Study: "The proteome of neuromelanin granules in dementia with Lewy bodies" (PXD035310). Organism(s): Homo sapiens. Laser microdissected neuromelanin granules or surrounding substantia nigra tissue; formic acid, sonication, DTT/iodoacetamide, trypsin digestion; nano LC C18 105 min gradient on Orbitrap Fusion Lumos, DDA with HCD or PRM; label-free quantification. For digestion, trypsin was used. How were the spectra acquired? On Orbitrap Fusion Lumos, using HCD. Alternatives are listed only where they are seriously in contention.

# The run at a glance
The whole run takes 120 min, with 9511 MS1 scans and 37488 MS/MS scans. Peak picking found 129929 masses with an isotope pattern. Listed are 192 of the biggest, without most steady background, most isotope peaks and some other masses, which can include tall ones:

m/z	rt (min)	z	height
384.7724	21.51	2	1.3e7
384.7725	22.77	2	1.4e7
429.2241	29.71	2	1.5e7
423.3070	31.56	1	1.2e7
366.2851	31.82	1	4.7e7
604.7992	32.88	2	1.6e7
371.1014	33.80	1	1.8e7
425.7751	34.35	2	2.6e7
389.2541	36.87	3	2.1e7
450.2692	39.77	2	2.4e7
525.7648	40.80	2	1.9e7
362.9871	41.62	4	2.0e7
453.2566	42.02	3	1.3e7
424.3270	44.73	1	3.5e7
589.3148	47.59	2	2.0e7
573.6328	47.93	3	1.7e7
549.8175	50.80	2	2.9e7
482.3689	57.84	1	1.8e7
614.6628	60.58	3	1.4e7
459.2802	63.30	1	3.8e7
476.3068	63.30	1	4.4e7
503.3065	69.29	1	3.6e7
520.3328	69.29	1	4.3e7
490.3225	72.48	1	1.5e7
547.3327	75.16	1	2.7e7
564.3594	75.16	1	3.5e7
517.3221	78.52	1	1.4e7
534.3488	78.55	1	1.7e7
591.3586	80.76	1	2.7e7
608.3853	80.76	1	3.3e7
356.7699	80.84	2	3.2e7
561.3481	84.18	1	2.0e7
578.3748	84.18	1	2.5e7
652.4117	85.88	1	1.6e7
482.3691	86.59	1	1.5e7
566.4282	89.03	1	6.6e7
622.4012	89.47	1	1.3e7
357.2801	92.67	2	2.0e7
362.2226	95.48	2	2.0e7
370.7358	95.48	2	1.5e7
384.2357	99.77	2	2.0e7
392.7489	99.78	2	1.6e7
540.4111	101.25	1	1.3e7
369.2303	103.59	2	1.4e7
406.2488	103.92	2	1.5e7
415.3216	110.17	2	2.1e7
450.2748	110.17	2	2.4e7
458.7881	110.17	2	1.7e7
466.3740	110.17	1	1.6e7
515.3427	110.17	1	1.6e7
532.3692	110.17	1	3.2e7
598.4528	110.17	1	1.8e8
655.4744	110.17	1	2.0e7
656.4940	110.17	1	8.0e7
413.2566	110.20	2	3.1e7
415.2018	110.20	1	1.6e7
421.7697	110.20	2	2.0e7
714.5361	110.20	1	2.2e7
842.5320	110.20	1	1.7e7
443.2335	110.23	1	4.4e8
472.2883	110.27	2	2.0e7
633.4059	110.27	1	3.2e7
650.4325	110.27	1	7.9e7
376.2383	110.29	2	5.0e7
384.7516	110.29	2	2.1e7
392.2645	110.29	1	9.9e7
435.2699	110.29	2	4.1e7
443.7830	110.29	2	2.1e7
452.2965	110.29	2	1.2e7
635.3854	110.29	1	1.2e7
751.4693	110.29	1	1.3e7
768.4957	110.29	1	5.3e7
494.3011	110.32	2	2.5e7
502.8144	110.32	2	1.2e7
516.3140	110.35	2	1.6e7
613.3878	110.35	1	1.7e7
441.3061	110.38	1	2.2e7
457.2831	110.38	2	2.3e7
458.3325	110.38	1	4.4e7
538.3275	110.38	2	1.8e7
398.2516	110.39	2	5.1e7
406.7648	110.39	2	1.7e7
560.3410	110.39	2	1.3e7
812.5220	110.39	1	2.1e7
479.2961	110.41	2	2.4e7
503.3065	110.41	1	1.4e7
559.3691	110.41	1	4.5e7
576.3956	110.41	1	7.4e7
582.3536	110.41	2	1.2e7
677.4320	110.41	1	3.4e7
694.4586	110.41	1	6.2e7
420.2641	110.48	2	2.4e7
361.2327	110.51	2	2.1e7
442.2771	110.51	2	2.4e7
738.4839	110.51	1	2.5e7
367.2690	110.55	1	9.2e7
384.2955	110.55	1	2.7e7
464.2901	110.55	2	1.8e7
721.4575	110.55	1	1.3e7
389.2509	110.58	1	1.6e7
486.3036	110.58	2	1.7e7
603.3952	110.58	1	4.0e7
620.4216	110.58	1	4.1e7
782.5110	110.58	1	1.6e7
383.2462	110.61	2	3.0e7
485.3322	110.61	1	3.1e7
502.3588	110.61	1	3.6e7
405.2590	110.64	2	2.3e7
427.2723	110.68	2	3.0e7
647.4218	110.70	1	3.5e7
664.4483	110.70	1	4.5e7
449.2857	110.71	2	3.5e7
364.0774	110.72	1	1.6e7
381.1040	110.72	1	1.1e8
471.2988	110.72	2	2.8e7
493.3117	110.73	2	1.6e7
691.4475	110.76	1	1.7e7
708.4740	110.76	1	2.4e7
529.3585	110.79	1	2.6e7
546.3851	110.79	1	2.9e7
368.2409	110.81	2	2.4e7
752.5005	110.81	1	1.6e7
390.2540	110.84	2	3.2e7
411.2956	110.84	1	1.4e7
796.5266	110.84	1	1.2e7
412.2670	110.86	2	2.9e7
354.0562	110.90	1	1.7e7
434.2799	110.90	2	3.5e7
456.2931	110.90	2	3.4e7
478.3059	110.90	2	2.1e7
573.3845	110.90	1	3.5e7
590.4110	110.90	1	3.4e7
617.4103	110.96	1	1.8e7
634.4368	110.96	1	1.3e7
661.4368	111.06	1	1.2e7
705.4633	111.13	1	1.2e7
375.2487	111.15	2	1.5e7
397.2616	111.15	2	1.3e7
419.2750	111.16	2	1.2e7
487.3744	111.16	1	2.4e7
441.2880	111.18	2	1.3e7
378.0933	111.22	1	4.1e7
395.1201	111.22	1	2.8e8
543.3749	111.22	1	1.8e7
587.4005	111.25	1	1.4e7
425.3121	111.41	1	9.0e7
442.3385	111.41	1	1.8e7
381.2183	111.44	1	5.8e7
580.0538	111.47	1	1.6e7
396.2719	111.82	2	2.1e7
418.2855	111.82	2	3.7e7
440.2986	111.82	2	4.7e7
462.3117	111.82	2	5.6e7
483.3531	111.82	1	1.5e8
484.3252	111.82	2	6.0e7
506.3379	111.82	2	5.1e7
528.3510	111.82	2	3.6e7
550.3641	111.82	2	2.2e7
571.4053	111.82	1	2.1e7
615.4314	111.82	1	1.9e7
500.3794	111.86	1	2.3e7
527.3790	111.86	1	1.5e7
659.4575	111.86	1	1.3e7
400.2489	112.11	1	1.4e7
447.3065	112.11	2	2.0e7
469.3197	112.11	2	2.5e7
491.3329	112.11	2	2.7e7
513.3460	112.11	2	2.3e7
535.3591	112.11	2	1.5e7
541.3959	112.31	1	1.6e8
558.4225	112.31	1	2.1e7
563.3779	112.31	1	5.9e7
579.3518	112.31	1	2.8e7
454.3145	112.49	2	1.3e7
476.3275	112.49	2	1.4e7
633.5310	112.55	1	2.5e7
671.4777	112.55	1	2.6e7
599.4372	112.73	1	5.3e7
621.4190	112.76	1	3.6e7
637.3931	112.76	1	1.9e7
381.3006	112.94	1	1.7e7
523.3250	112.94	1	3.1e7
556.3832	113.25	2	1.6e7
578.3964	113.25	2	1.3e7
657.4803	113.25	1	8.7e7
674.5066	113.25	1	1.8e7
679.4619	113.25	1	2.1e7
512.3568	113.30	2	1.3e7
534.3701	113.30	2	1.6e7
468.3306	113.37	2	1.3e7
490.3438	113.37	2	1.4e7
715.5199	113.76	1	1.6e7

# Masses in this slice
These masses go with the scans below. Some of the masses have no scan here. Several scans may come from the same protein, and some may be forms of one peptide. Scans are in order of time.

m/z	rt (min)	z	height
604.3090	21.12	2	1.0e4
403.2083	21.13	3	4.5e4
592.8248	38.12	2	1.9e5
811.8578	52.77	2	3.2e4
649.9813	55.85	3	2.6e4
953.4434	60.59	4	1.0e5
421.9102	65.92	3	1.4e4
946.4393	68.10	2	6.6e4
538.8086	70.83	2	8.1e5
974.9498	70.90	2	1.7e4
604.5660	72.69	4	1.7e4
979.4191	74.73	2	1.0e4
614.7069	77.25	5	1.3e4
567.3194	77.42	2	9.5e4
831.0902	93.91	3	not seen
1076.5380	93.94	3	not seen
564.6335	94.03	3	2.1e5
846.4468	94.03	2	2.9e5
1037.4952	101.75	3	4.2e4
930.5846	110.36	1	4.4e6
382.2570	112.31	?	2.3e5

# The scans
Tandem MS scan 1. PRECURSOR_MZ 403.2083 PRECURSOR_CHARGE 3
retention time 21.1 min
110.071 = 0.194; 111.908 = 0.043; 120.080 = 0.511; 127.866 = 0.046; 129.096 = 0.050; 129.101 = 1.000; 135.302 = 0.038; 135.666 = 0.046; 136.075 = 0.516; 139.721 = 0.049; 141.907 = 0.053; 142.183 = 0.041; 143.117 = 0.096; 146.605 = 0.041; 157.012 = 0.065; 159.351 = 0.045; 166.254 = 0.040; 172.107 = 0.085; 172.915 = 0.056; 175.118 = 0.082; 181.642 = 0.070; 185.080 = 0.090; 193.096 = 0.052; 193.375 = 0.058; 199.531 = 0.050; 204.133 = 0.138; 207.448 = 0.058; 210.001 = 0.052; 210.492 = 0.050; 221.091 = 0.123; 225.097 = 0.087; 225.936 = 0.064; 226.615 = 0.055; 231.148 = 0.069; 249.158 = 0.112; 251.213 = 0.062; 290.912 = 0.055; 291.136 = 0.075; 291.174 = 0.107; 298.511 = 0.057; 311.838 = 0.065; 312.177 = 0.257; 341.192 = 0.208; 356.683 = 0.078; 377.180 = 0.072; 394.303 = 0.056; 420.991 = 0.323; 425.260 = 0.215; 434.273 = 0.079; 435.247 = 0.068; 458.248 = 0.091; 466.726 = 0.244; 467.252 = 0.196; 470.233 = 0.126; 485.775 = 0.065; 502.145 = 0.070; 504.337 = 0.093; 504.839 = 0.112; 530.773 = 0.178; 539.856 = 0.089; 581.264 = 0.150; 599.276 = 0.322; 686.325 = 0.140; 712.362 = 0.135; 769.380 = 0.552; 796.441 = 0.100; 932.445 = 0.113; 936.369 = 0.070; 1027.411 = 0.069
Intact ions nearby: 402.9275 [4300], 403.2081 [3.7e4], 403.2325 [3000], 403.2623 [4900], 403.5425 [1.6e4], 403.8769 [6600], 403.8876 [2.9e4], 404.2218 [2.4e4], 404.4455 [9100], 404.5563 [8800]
Best match: FKYGIEEHGK - 99%
Annotated peaks:
110.071: imm H
120.080: imm F
129.101: y1-H2O
136.075: imm Y
193.096: internal YG-CO
204.133: y2
221.091: internal YG
226.615: y4-H2O²⁺
291.136: y5-H2O²⁺
341.192: y3
356.683: y6²⁺
466.726: y8²⁺
470.233: y4
530.773: y9²⁺
581.264: y5-H2O
599.276: y5
712.362: y6
769.380: y7
932.445: y8

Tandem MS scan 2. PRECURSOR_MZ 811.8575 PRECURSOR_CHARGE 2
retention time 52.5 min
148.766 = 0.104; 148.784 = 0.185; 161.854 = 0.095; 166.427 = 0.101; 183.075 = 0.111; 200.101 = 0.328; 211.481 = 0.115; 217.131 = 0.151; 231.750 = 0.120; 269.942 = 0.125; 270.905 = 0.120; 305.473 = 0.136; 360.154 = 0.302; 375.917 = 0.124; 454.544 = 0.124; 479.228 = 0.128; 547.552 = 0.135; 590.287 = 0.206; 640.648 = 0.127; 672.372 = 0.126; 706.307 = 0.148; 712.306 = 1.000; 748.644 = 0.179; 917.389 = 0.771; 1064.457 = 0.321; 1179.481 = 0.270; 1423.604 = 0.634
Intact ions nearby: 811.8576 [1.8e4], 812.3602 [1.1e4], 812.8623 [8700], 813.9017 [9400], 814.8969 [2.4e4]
Best match: AQPFDFPDDNQNSK - 90%
Annotated peaks:
183.075: b2-NH3
200.101: b2
360.154: internal PFD
590.287: y5
706.307: b6
712.306: y12²⁺
917.389: y8
1064.457: y9
1179.481: y10
1423.604: y12

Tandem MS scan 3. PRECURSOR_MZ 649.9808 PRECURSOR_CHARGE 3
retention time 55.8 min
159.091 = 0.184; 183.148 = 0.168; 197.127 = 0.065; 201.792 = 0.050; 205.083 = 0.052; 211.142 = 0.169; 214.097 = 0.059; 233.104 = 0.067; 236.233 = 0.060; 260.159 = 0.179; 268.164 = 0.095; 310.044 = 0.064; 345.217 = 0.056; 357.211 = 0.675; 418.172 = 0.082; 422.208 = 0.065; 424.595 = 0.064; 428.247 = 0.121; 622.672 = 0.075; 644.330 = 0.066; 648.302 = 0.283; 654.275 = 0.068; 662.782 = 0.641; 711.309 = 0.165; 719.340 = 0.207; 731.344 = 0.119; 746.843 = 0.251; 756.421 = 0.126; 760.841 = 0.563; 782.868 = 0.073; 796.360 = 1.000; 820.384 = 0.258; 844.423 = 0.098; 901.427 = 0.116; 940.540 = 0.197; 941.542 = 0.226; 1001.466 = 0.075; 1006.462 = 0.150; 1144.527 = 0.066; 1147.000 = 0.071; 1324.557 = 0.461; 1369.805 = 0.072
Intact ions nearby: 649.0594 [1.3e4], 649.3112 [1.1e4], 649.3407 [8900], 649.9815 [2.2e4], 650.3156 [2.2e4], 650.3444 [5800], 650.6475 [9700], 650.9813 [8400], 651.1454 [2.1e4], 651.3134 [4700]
Best match: WQNVHFHC(+57.02)SGAPVAPLQ - 90%
Annotated peaks:
159.091: imm W
183.148: internal PL-CO
197.127: internal PV
211.142: internal PL
260.159: y2
268.164: internal APV
357.211: y3
428.247: y4
662.782: b11²⁺
711.309: b12²⁺
760.841: b13²⁺
796.360: b14²⁺
901.427: b16²⁺
1324.557: b11

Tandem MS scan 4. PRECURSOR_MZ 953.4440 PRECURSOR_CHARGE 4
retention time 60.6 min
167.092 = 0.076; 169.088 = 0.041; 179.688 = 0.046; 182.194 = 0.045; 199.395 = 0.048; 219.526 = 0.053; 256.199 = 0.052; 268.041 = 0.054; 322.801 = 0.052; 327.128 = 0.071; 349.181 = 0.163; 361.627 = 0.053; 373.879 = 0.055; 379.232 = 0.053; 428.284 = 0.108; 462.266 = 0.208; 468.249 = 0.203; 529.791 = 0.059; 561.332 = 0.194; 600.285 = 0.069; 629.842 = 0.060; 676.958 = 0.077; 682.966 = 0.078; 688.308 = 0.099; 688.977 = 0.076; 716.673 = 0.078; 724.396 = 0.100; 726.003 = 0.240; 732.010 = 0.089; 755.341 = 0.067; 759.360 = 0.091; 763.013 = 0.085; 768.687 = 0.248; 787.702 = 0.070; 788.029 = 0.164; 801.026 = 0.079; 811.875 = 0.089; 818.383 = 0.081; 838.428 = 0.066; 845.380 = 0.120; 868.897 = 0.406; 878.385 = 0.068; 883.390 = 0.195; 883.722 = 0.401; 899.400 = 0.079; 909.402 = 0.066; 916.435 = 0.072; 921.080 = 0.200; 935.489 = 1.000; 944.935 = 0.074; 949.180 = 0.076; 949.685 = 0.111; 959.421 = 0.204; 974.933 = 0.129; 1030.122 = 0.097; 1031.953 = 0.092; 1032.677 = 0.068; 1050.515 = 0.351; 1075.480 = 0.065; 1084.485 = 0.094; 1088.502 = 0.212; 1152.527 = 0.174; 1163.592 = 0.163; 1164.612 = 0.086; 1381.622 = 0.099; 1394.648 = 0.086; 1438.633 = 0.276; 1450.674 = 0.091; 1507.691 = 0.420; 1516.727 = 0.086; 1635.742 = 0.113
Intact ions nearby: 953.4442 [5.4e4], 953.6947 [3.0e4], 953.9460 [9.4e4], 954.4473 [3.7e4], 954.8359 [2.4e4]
Best match: H(+57.02)GGYKPSDEHKTDLNPDNLQGGDDLDPNYVLSSR - 35%; else HGGYK(+57.02)PSDEHKTDLNPDNLQGGDDLDPNYVLSSR - 15%; else (+57.02)-HGGYKPSDEHKTDLNPDNLQGGDDLDPNYVLSSR - 10%; else something else - 40%
Annotated peaks, assuming the first:
167.092: a1
327.128: internal NPD
349.181: y3
462.266: y4
468.249: y8²⁺
561.332: y5
600.285: b5
688.308: b18³⁺
724.396: y6
726.003: b19³⁺
755.341: b13²⁺
768.687: b20³⁺
787.702: b21³⁺
788.029: b21³⁺+i
811.875: b14²⁺
818.383: y15²⁺
838.428: y7
868.897: b15²⁺
883.390: b24³⁺
883.722: b24³⁺+i
899.400: b8
921.080: b25³⁺
935.489: y8
949.180: precursor-NH3⁴⁺
959.421: b26³⁺
974.933: b17²⁺
1031.953: b18²⁺
1050.515: y9
1088.502: b19²⁺
1152.527: b20²⁺
1163.592: y10
1394.648: b12
1438.633: b26²⁺
1450.674: y13
1507.691: y14
1635.742: y15

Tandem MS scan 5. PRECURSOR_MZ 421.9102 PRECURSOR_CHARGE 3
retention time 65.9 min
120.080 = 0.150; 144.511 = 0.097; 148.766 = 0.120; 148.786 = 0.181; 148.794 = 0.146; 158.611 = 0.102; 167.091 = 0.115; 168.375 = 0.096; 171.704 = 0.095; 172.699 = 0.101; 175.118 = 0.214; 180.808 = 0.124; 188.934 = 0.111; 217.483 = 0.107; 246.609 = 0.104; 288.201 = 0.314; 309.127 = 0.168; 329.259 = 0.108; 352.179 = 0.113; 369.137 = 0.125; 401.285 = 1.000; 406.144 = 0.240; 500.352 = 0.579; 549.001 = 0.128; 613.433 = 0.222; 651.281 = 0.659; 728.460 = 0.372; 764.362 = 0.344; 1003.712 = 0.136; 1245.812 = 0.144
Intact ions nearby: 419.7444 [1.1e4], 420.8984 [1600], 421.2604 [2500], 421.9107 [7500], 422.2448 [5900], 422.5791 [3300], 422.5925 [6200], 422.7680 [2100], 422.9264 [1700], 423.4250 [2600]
Best match: (+57.02)-HNNLDLVIIR - 55%; else H(+57.02)NNLDLVIIR - 20%; else something else - 25%
Annotated peaks, assuming the first:
167.091: a1
175.118: y1
288.201: y2
309.127: b2
401.285: y3
406.144: b3-NH3
500.352: y4
613.433: y5
651.281: b5
728.460: y6
764.362: b6

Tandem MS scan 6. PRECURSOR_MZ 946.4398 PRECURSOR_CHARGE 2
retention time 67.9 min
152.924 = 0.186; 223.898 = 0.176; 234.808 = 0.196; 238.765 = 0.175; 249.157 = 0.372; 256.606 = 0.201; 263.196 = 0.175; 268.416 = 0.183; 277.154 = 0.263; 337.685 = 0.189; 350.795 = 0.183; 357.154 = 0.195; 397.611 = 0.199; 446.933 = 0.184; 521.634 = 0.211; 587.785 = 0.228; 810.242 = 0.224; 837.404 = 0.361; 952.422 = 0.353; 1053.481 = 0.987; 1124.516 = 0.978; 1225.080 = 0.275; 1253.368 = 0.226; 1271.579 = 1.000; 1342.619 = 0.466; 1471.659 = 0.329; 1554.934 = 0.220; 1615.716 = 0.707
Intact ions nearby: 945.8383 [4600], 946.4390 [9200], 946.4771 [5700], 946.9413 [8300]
Best match: LYGSEAFATDFQDSAAAK - 90%
Annotated peaks:
249.157: a2
277.154: b2
837.404: y8
952.422: y9
1053.481: y10
1124.516: y11
1271.579: y12
1342.619: y13
1471.659: y14
1615.716: y16

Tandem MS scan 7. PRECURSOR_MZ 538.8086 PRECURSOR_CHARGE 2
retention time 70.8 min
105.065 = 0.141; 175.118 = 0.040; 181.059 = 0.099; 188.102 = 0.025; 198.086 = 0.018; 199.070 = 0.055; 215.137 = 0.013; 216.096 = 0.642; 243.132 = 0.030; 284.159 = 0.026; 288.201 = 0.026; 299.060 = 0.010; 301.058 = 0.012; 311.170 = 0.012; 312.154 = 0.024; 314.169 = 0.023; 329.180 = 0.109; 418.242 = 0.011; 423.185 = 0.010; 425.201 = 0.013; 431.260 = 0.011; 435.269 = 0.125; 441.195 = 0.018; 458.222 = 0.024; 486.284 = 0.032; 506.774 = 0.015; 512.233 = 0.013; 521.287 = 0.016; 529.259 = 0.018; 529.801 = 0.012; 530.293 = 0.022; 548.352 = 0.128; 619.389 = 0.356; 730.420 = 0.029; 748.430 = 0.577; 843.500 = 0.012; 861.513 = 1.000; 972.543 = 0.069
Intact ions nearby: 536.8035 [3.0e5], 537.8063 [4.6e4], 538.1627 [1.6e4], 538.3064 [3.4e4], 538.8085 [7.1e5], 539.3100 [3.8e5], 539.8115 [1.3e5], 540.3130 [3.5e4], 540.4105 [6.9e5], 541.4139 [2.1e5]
Best match: SQLEAIFLR - 99%
Annotated peaks:
175.118: y1
188.102: a2
198.086: b2-H2O
199.070: b2-NH3
215.137: internal LE-CO
216.096: b2
243.132: internal LE
288.201: y2
311.170: b3-H2O
312.154: b3-NH3
314.169: internal LEA
329.180: b3
418.242: y3-NH3
431.260: y7²⁺
435.269: y3
441.195: b4-NH3
458.222: b4
486.284: y8-H2O²⁺
512.233: b5-NH3
529.259: b5
529.801: precursor-H2O²⁺
530.293: precursor-NH3²⁺
548.352: y4
619.389: y5
730.420: y6-H2O
748.430: y6
843.500: y7-H2O
861.513: y7
972.543: y8-NH3

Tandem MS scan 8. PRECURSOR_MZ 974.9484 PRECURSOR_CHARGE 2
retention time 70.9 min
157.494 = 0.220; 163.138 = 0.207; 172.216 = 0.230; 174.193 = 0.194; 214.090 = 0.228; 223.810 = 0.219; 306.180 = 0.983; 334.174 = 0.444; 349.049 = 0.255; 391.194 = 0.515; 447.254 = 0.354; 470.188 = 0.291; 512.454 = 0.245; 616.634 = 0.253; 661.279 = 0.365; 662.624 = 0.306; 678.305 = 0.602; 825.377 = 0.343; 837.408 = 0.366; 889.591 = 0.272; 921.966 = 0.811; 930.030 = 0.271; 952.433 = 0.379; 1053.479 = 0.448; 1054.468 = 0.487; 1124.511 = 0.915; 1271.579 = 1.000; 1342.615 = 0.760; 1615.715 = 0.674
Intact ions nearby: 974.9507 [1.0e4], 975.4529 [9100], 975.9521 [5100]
Relative to scan 6, this peptide measures about 57.02 Da heavier. The peaks in common include scan 6's y8, y9, y10, y11, y12, y13 and y16. Moved by the same mass: that scan's b2 to 334.174.
Best match: (+57.02)-LYGSEAFATDFQDSAAAK - 65%; else something else - 35%
Annotated peaks:
306.180: a2
334.174: b2
391.194: b3
447.254: y5
678.305: b6
825.377: b7
837.408: y8
952.433: y9
1053.479: y10
1124.511: y11
1271.579: y12
1342.615: y13
1615.715: y16

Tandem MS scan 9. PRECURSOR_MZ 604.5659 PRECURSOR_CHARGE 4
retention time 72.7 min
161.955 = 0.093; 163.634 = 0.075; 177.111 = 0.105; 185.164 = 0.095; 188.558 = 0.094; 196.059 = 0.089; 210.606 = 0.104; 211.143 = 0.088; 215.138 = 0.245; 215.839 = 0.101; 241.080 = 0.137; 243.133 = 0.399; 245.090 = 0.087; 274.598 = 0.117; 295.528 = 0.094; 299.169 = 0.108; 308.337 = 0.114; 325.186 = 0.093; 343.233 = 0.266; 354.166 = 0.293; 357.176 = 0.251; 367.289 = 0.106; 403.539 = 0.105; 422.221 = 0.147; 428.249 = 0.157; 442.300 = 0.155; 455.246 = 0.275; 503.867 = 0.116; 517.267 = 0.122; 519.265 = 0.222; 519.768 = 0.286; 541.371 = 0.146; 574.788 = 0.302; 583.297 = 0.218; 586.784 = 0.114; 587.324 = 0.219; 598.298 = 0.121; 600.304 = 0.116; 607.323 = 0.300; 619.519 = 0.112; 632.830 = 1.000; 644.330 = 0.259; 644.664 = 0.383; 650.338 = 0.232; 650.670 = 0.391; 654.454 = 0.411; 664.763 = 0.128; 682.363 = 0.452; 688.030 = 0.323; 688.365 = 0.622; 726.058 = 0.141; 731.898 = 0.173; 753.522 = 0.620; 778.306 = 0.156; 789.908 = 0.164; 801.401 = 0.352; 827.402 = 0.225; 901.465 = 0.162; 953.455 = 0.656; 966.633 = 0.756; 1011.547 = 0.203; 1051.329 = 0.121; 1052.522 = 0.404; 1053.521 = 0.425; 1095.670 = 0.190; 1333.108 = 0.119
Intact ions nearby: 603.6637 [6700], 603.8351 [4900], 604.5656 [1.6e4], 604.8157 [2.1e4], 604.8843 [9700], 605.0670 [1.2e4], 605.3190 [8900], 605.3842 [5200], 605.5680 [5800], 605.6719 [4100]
Best match: (-17.03)-QEILENKDVVVQHVHFDGLGR - 99%
Annotated peaks:
241.080: b2
354.166: b3
422.221: y11³⁺
455.246: y12³⁺
517.267: y5
519.265: y9²⁺
519.768: y9²⁺+i
574.788: y10-NH3²⁺
583.297: y10²⁺
600.304: precursor-NH3⁴⁺
607.323: y16³⁺
632.830: y11²⁺
650.338: y17³⁺
650.670: y17³⁺+i
682.363: y12²⁺
688.030: y18³⁺
688.365: y18³⁺+i
731.898: y13²⁺
801.401: y7
901.465: y16-H2O²⁺
953.455: b8
1052.522: b9
1053.521: b9+i
Probable second peptide in the scan: IENVVLVVPVK (2+, m/z 604.88): b2 243.133, y3 343.233, b3 357.176, y4 442.300, y5 541.371, y6 654.454, y7 753.522, y9 966.633, y10 1095.670

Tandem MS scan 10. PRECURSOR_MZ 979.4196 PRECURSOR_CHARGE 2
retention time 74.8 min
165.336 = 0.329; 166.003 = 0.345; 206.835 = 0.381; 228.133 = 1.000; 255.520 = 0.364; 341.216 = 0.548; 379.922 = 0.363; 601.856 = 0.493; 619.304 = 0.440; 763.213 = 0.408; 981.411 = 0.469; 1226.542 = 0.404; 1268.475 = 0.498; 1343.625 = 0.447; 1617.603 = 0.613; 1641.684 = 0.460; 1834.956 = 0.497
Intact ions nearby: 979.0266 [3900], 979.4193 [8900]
Best match: (+57.02)-LGIYDADGDGDFDVDDAK - 40%; else something else - 60%
Annotated peaks:
228.133: b2
341.216: b3
619.304: b5
981.411: y9
1268.475: y12
1617.603: y15

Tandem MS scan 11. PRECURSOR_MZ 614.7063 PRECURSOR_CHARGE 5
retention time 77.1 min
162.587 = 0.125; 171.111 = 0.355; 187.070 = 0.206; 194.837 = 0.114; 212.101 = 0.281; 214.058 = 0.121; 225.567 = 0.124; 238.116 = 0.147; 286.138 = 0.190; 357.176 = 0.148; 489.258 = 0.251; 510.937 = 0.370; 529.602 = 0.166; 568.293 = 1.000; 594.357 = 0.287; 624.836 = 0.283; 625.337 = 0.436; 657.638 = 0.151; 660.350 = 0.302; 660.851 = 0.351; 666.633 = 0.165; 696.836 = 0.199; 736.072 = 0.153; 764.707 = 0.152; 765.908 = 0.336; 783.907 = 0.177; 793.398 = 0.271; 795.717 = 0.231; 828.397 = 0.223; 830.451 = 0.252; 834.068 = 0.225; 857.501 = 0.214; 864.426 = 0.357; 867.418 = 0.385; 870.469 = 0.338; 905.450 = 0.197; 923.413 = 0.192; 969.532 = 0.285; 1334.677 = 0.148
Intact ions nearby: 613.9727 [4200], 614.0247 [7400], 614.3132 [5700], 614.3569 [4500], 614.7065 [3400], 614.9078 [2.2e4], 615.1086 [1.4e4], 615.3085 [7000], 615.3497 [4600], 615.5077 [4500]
Best match: VADALTNAVAHVDDM(+15.99)PNALSALSDLHAH(+57.02)K - 15%; else VADALTNAVAHVDDM(+15.99)PNALSALSDLH(+57.02)AHK - 15%; else VADALTNAVAHVDDM(+15.99)PNALSALSD(+57.02)LHAHK - 5%; else something else - 65%
Annotated peaks, assuming the first:
162.587: y2-NH3²⁺
171.111: b2
187.070: internal AD
212.101: internal PN
286.138: b3
357.176: b4
489.258: y8²⁺
510.937: y14³⁺
568.293: y10²⁺
624.836: y11²⁺
660.350: y12²⁺
660.851: y12²⁺+i
696.836: b14²⁺
765.908: y14²⁺
795.717: y22³⁺
864.426: y7
867.418: y24³⁺

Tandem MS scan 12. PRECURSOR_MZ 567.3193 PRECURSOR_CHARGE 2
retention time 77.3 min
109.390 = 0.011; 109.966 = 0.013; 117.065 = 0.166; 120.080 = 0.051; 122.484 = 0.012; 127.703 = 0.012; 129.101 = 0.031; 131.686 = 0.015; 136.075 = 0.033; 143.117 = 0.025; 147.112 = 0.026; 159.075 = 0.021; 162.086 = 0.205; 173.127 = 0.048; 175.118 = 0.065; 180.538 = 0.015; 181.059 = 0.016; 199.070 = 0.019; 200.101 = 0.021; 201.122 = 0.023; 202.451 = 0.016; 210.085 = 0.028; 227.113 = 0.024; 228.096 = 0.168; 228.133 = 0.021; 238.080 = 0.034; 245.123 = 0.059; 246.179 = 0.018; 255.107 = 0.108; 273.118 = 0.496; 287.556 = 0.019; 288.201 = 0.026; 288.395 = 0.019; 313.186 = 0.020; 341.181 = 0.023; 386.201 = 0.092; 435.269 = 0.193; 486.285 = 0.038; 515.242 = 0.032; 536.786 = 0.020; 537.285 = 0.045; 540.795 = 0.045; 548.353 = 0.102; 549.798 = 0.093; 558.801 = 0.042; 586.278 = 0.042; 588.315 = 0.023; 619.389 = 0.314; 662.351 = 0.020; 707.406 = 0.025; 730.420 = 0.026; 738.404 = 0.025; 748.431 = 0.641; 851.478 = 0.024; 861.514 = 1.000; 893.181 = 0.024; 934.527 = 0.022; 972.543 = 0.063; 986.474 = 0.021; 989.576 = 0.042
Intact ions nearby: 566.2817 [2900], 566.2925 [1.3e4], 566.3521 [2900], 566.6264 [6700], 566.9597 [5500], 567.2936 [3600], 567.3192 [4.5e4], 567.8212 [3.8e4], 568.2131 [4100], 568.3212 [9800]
Relative to scan 7, the neutral mass is about 57.02 Da heavier. The peaks in common include that scan's y1, y2, y3, y4, y5, y6 and y7. Moved by the same mass: that scan's b2 to 273.118, b3 to 386.201, b4 to 515.242, b5 to 586.278.
Best match: (+57.02)-SQLEAIFLR - 90%
Annotated peaks:
117.065: a1
120.080: imm F
175.118: y1
245.123: a2
255.107: b2-H2O
273.118: b2
288.201: y2
386.201: b3
435.269: y3
486.285: y8-H2O²⁺
515.242: b4
548.353: y4
558.801: precursor-NH3²⁺
586.278: b5
619.389: y5
730.420: y6-H2O
748.431: y6
861.514: y7
972.543: y8-NH3
989.576: y8

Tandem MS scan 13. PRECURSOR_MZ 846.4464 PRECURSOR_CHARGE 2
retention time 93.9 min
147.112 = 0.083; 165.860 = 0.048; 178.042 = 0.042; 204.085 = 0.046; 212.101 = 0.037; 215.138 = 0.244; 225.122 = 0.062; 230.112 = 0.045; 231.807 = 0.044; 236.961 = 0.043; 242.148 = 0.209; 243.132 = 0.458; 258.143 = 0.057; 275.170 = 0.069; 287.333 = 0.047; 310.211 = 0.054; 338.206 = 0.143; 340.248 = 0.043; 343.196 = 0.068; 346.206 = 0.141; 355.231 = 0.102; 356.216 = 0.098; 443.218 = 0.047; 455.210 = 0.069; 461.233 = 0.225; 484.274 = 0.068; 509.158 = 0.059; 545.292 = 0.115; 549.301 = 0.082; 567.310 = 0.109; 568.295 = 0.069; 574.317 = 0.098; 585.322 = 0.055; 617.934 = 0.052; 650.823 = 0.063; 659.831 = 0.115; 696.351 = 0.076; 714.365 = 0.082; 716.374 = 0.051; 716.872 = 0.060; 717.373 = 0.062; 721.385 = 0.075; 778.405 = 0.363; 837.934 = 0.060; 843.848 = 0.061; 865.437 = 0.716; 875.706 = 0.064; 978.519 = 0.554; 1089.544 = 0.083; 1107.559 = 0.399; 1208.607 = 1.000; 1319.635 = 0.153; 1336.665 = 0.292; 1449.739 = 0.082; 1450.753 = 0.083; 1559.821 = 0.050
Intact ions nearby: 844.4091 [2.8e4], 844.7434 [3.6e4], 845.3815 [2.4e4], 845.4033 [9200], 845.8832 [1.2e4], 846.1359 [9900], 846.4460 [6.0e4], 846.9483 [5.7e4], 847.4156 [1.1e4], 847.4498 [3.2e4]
Best match: ELLQTELSGFLDAQK - 99%
Annotated peaks:
147.112: y1
212.101: internal QT-H2O
215.138: a2
225.122: b2-H2O
230.112: internal QT
242.148: internal LQ
243.132: b2
258.143: y2-NH3
275.170: y2
338.206: b3-H2O
343.196: internal LQT
346.206: y3
355.231: internal LLQ
356.216: b3
443.218: y4-H2O
461.233: y4
484.274: b4
567.310: b5-H2O
568.295: b5-NH3
574.317: y5
585.322: b5
659.831: y12-H2O²⁺
696.351: b6-H2O
714.365: b6
716.374: y13-H2O²⁺
716.872: y13-NH3²⁺
717.373: y13-NH3²⁺+i
721.385: y6
778.405: y7
837.934: precursor-NH3²⁺
865.437: y8
978.519: y9
1089.544: y10-H2O
1107.559: y10
1208.607: y11
1319.635: y12-NH3
1336.665: y12
1449.739: y13
1450.753: y13+i

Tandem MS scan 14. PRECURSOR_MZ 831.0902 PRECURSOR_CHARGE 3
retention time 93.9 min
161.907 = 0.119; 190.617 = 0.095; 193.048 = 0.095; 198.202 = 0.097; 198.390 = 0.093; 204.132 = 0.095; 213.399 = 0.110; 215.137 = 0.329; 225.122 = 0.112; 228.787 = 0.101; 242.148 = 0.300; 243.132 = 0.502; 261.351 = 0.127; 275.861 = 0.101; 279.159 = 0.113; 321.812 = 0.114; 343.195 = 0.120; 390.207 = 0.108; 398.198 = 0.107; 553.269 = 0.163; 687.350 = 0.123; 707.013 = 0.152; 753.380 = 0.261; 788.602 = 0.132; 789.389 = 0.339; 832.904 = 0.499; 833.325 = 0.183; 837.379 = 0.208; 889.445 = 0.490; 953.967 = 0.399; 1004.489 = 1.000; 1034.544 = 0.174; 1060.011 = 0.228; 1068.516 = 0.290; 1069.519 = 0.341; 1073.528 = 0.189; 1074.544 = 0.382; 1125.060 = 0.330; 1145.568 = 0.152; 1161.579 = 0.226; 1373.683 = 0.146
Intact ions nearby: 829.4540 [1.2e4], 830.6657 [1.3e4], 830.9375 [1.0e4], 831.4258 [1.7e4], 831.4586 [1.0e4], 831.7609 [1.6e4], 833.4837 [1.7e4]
Best match: ELLQTELSGFLDAQKDVDAVDK(+57.02) - 10%; else ELLQTELSGFLDAQK(+57.02)DVDAVDK - 10%; else ELLQTELSGFLDAQKD(+57.02)VDAVDK - 10%; else ELLQTELSGFLDAQKDVD(+57.02)AVDK - 5%; else something else - 65%
Annotated peaks, assuming the first:
204.132: y1
215.137: a2
225.122: b2-H2O
242.148: internal LQ
243.132: b2
343.195: internal LQT
687.350: y12²⁺
789.389: y14²⁺
832.904: y15²⁺
889.445: y16²⁺
953.967: y17²⁺
1004.489: y18²⁺
1060.011: y19-NH3²⁺
1068.516: y19²⁺
1074.544: y9
1125.060: y20²⁺
1145.568: y10
1373.683: y12

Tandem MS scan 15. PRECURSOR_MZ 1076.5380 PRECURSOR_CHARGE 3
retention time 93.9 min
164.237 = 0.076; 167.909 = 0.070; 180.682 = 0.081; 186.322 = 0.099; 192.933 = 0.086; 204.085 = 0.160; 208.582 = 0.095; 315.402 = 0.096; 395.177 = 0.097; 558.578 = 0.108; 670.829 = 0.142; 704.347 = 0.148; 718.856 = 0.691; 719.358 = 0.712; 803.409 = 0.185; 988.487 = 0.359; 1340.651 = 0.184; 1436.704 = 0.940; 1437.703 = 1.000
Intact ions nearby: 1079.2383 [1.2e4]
Best match: VLSSSGSEAAVPSVC(+57.02)FLVPPPN(+0.98)QEAQEAVTR - 35%; else VLSSSGSEAAVPSVC(+57.02)FLVPPPNQ(+0.98)EAQEAVTR - 10%; else VLSSSGSEAAVPSVC(+57.02)FLVPPPNQEAQ(+0.98)EAVTR - 10%; else something else - 45%
Annotated peaks, assuming the first:
670.829: y12²⁺
704.347: internal PSVC(+57.02)FL
719.358: y13²⁺
1340.651: y12
1437.703: y13

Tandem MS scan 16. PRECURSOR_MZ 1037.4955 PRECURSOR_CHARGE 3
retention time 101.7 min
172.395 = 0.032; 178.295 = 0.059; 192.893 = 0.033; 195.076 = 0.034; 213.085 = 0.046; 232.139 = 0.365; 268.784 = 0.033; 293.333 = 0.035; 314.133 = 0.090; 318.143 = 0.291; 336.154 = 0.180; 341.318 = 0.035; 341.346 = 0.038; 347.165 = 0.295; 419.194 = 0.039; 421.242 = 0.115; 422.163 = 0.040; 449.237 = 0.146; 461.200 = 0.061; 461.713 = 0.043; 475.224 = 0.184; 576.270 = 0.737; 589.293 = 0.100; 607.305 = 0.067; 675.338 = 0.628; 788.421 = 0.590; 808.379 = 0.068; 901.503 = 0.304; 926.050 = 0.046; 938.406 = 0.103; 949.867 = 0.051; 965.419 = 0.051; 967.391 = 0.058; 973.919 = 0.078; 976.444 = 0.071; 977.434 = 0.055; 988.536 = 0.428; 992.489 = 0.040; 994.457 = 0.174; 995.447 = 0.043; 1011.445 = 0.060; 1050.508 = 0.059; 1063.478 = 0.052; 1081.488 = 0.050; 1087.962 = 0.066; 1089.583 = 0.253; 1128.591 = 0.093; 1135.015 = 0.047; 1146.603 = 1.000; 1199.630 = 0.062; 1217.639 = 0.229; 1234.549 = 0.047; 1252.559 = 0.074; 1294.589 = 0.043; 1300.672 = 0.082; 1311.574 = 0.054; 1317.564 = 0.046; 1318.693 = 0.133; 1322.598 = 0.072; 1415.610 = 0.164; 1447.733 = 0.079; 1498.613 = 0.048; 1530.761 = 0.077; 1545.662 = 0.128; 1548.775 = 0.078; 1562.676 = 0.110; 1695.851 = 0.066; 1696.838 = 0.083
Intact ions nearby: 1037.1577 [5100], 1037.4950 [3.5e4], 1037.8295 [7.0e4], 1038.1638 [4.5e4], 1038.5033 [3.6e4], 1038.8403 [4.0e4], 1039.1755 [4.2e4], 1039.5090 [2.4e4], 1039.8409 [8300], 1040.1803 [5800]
Best match: ATYIGTSNWSGNYFTETAGTSLLVTQN(+0.98)GR - 99%
Annotated peaks:
232.139: y2
318.143: b3-H2O
336.154: b3
347.165: y3
421.242: a4
422.163: internal SGNY
449.237: b4
475.224: y4
576.270: y5
589.293: b6-H2O
607.305: b6
675.338: y6
788.421: y7
808.379: b8
901.503: y8
976.444: b9-H2O
977.434: b9-NH3
988.536: y9
994.457: b9
1063.478: b10-H2O
1081.488: b10
1089.583: y10
1128.591: y11-H2O
1146.603: y11
1199.630: y12-H2O
1217.639: y12
1234.549: b12-H2O
1252.559: b12
1294.589: y24-NH3²⁺
1300.672: y13-H2O
1318.693: y13
1322.598: y25-H2O²⁺
1415.610: b13
1447.733: y14
1530.761: y15-H2O
1545.662: b14-NH3
1548.775: y15
1562.676: b14
1695.851: y16

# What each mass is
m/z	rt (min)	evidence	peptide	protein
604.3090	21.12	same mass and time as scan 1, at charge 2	FKYGIEEHGK	GJA1
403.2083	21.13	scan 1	FKYGIEEHGK	GJA1
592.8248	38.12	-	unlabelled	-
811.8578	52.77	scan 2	AQPFDFPDDNQNSK	GJA1
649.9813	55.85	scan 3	WQNVHFHC(+57.02)SGAPVAPLQ	CAMK2B
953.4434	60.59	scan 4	H(+57.02)GGYKPSDEHKTDLNPDNLQGGDDLDPNYVLSSR (only a guess)	CKB, if the peptide is right
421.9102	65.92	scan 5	(+57.02)-HNNLDLVIIR (uncertain)	IDH3B, if the peptide is right
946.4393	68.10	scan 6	LYGSEAFATDFQDSAAAK	SERPINA3
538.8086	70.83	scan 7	SQLEAIFLR	PLD3
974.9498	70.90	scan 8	(+57.02)-LYGSEAFATDFQDSAAAK (uncertain)	SERPINA3, if the peptide is right
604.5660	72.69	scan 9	(-17.03)-QEILENKDVVVQHVHFDGLGR	SAMM50
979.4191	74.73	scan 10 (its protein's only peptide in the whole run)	(+57.02)-LGIYDADGDGDFDVDDAK (only a guess)	ASPH, if the peptide is right (rests on one peptide)
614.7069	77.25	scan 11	VADALTNAVAHVDDM(+15.99)PNALSALSDLHAH(+57.02)K (only a guess)	HBA1 (or a close relative), if the peptide is right
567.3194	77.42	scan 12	(+57.02)-SQLEAIFLR	PLD3
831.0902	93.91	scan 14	ELLQTELSGFLDAQKDVDAVDK(+57.02) (only a guess)	S100A1, if the peptide is right
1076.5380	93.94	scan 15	VLSSSGSEAAVPSVC(+57.02)FLVPPPN(+0.98)QEAQEAVTR (only a guess)	PLEC, if the peptide is right
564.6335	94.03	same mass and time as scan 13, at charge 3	ELLQTELSGFLDAQK	S100A1
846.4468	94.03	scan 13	ELLQTELSGFLDAQK	S100A1
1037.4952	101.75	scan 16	ATYIGTSNWSGNYFTETAGTSLLVTQN(+0.98)GR	PLD3
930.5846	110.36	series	likely a PEG-type polymer or detergent, in a series 44.026 Da apart in neutral mass	-
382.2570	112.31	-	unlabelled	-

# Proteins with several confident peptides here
- Scans 1 and 2: 2 peptides of Gap junction alpha-1 protein (GJA1, P17302). These scans cover residues 135-144 and 332-345 of its 382 residues.
- Scans 7, 12 and 16: 2 peptides of 5'-3' exonuclease PLD3 (PLD3, Q8IV08). These scans cover residues 425-453 and 458-466 of its 490 residues.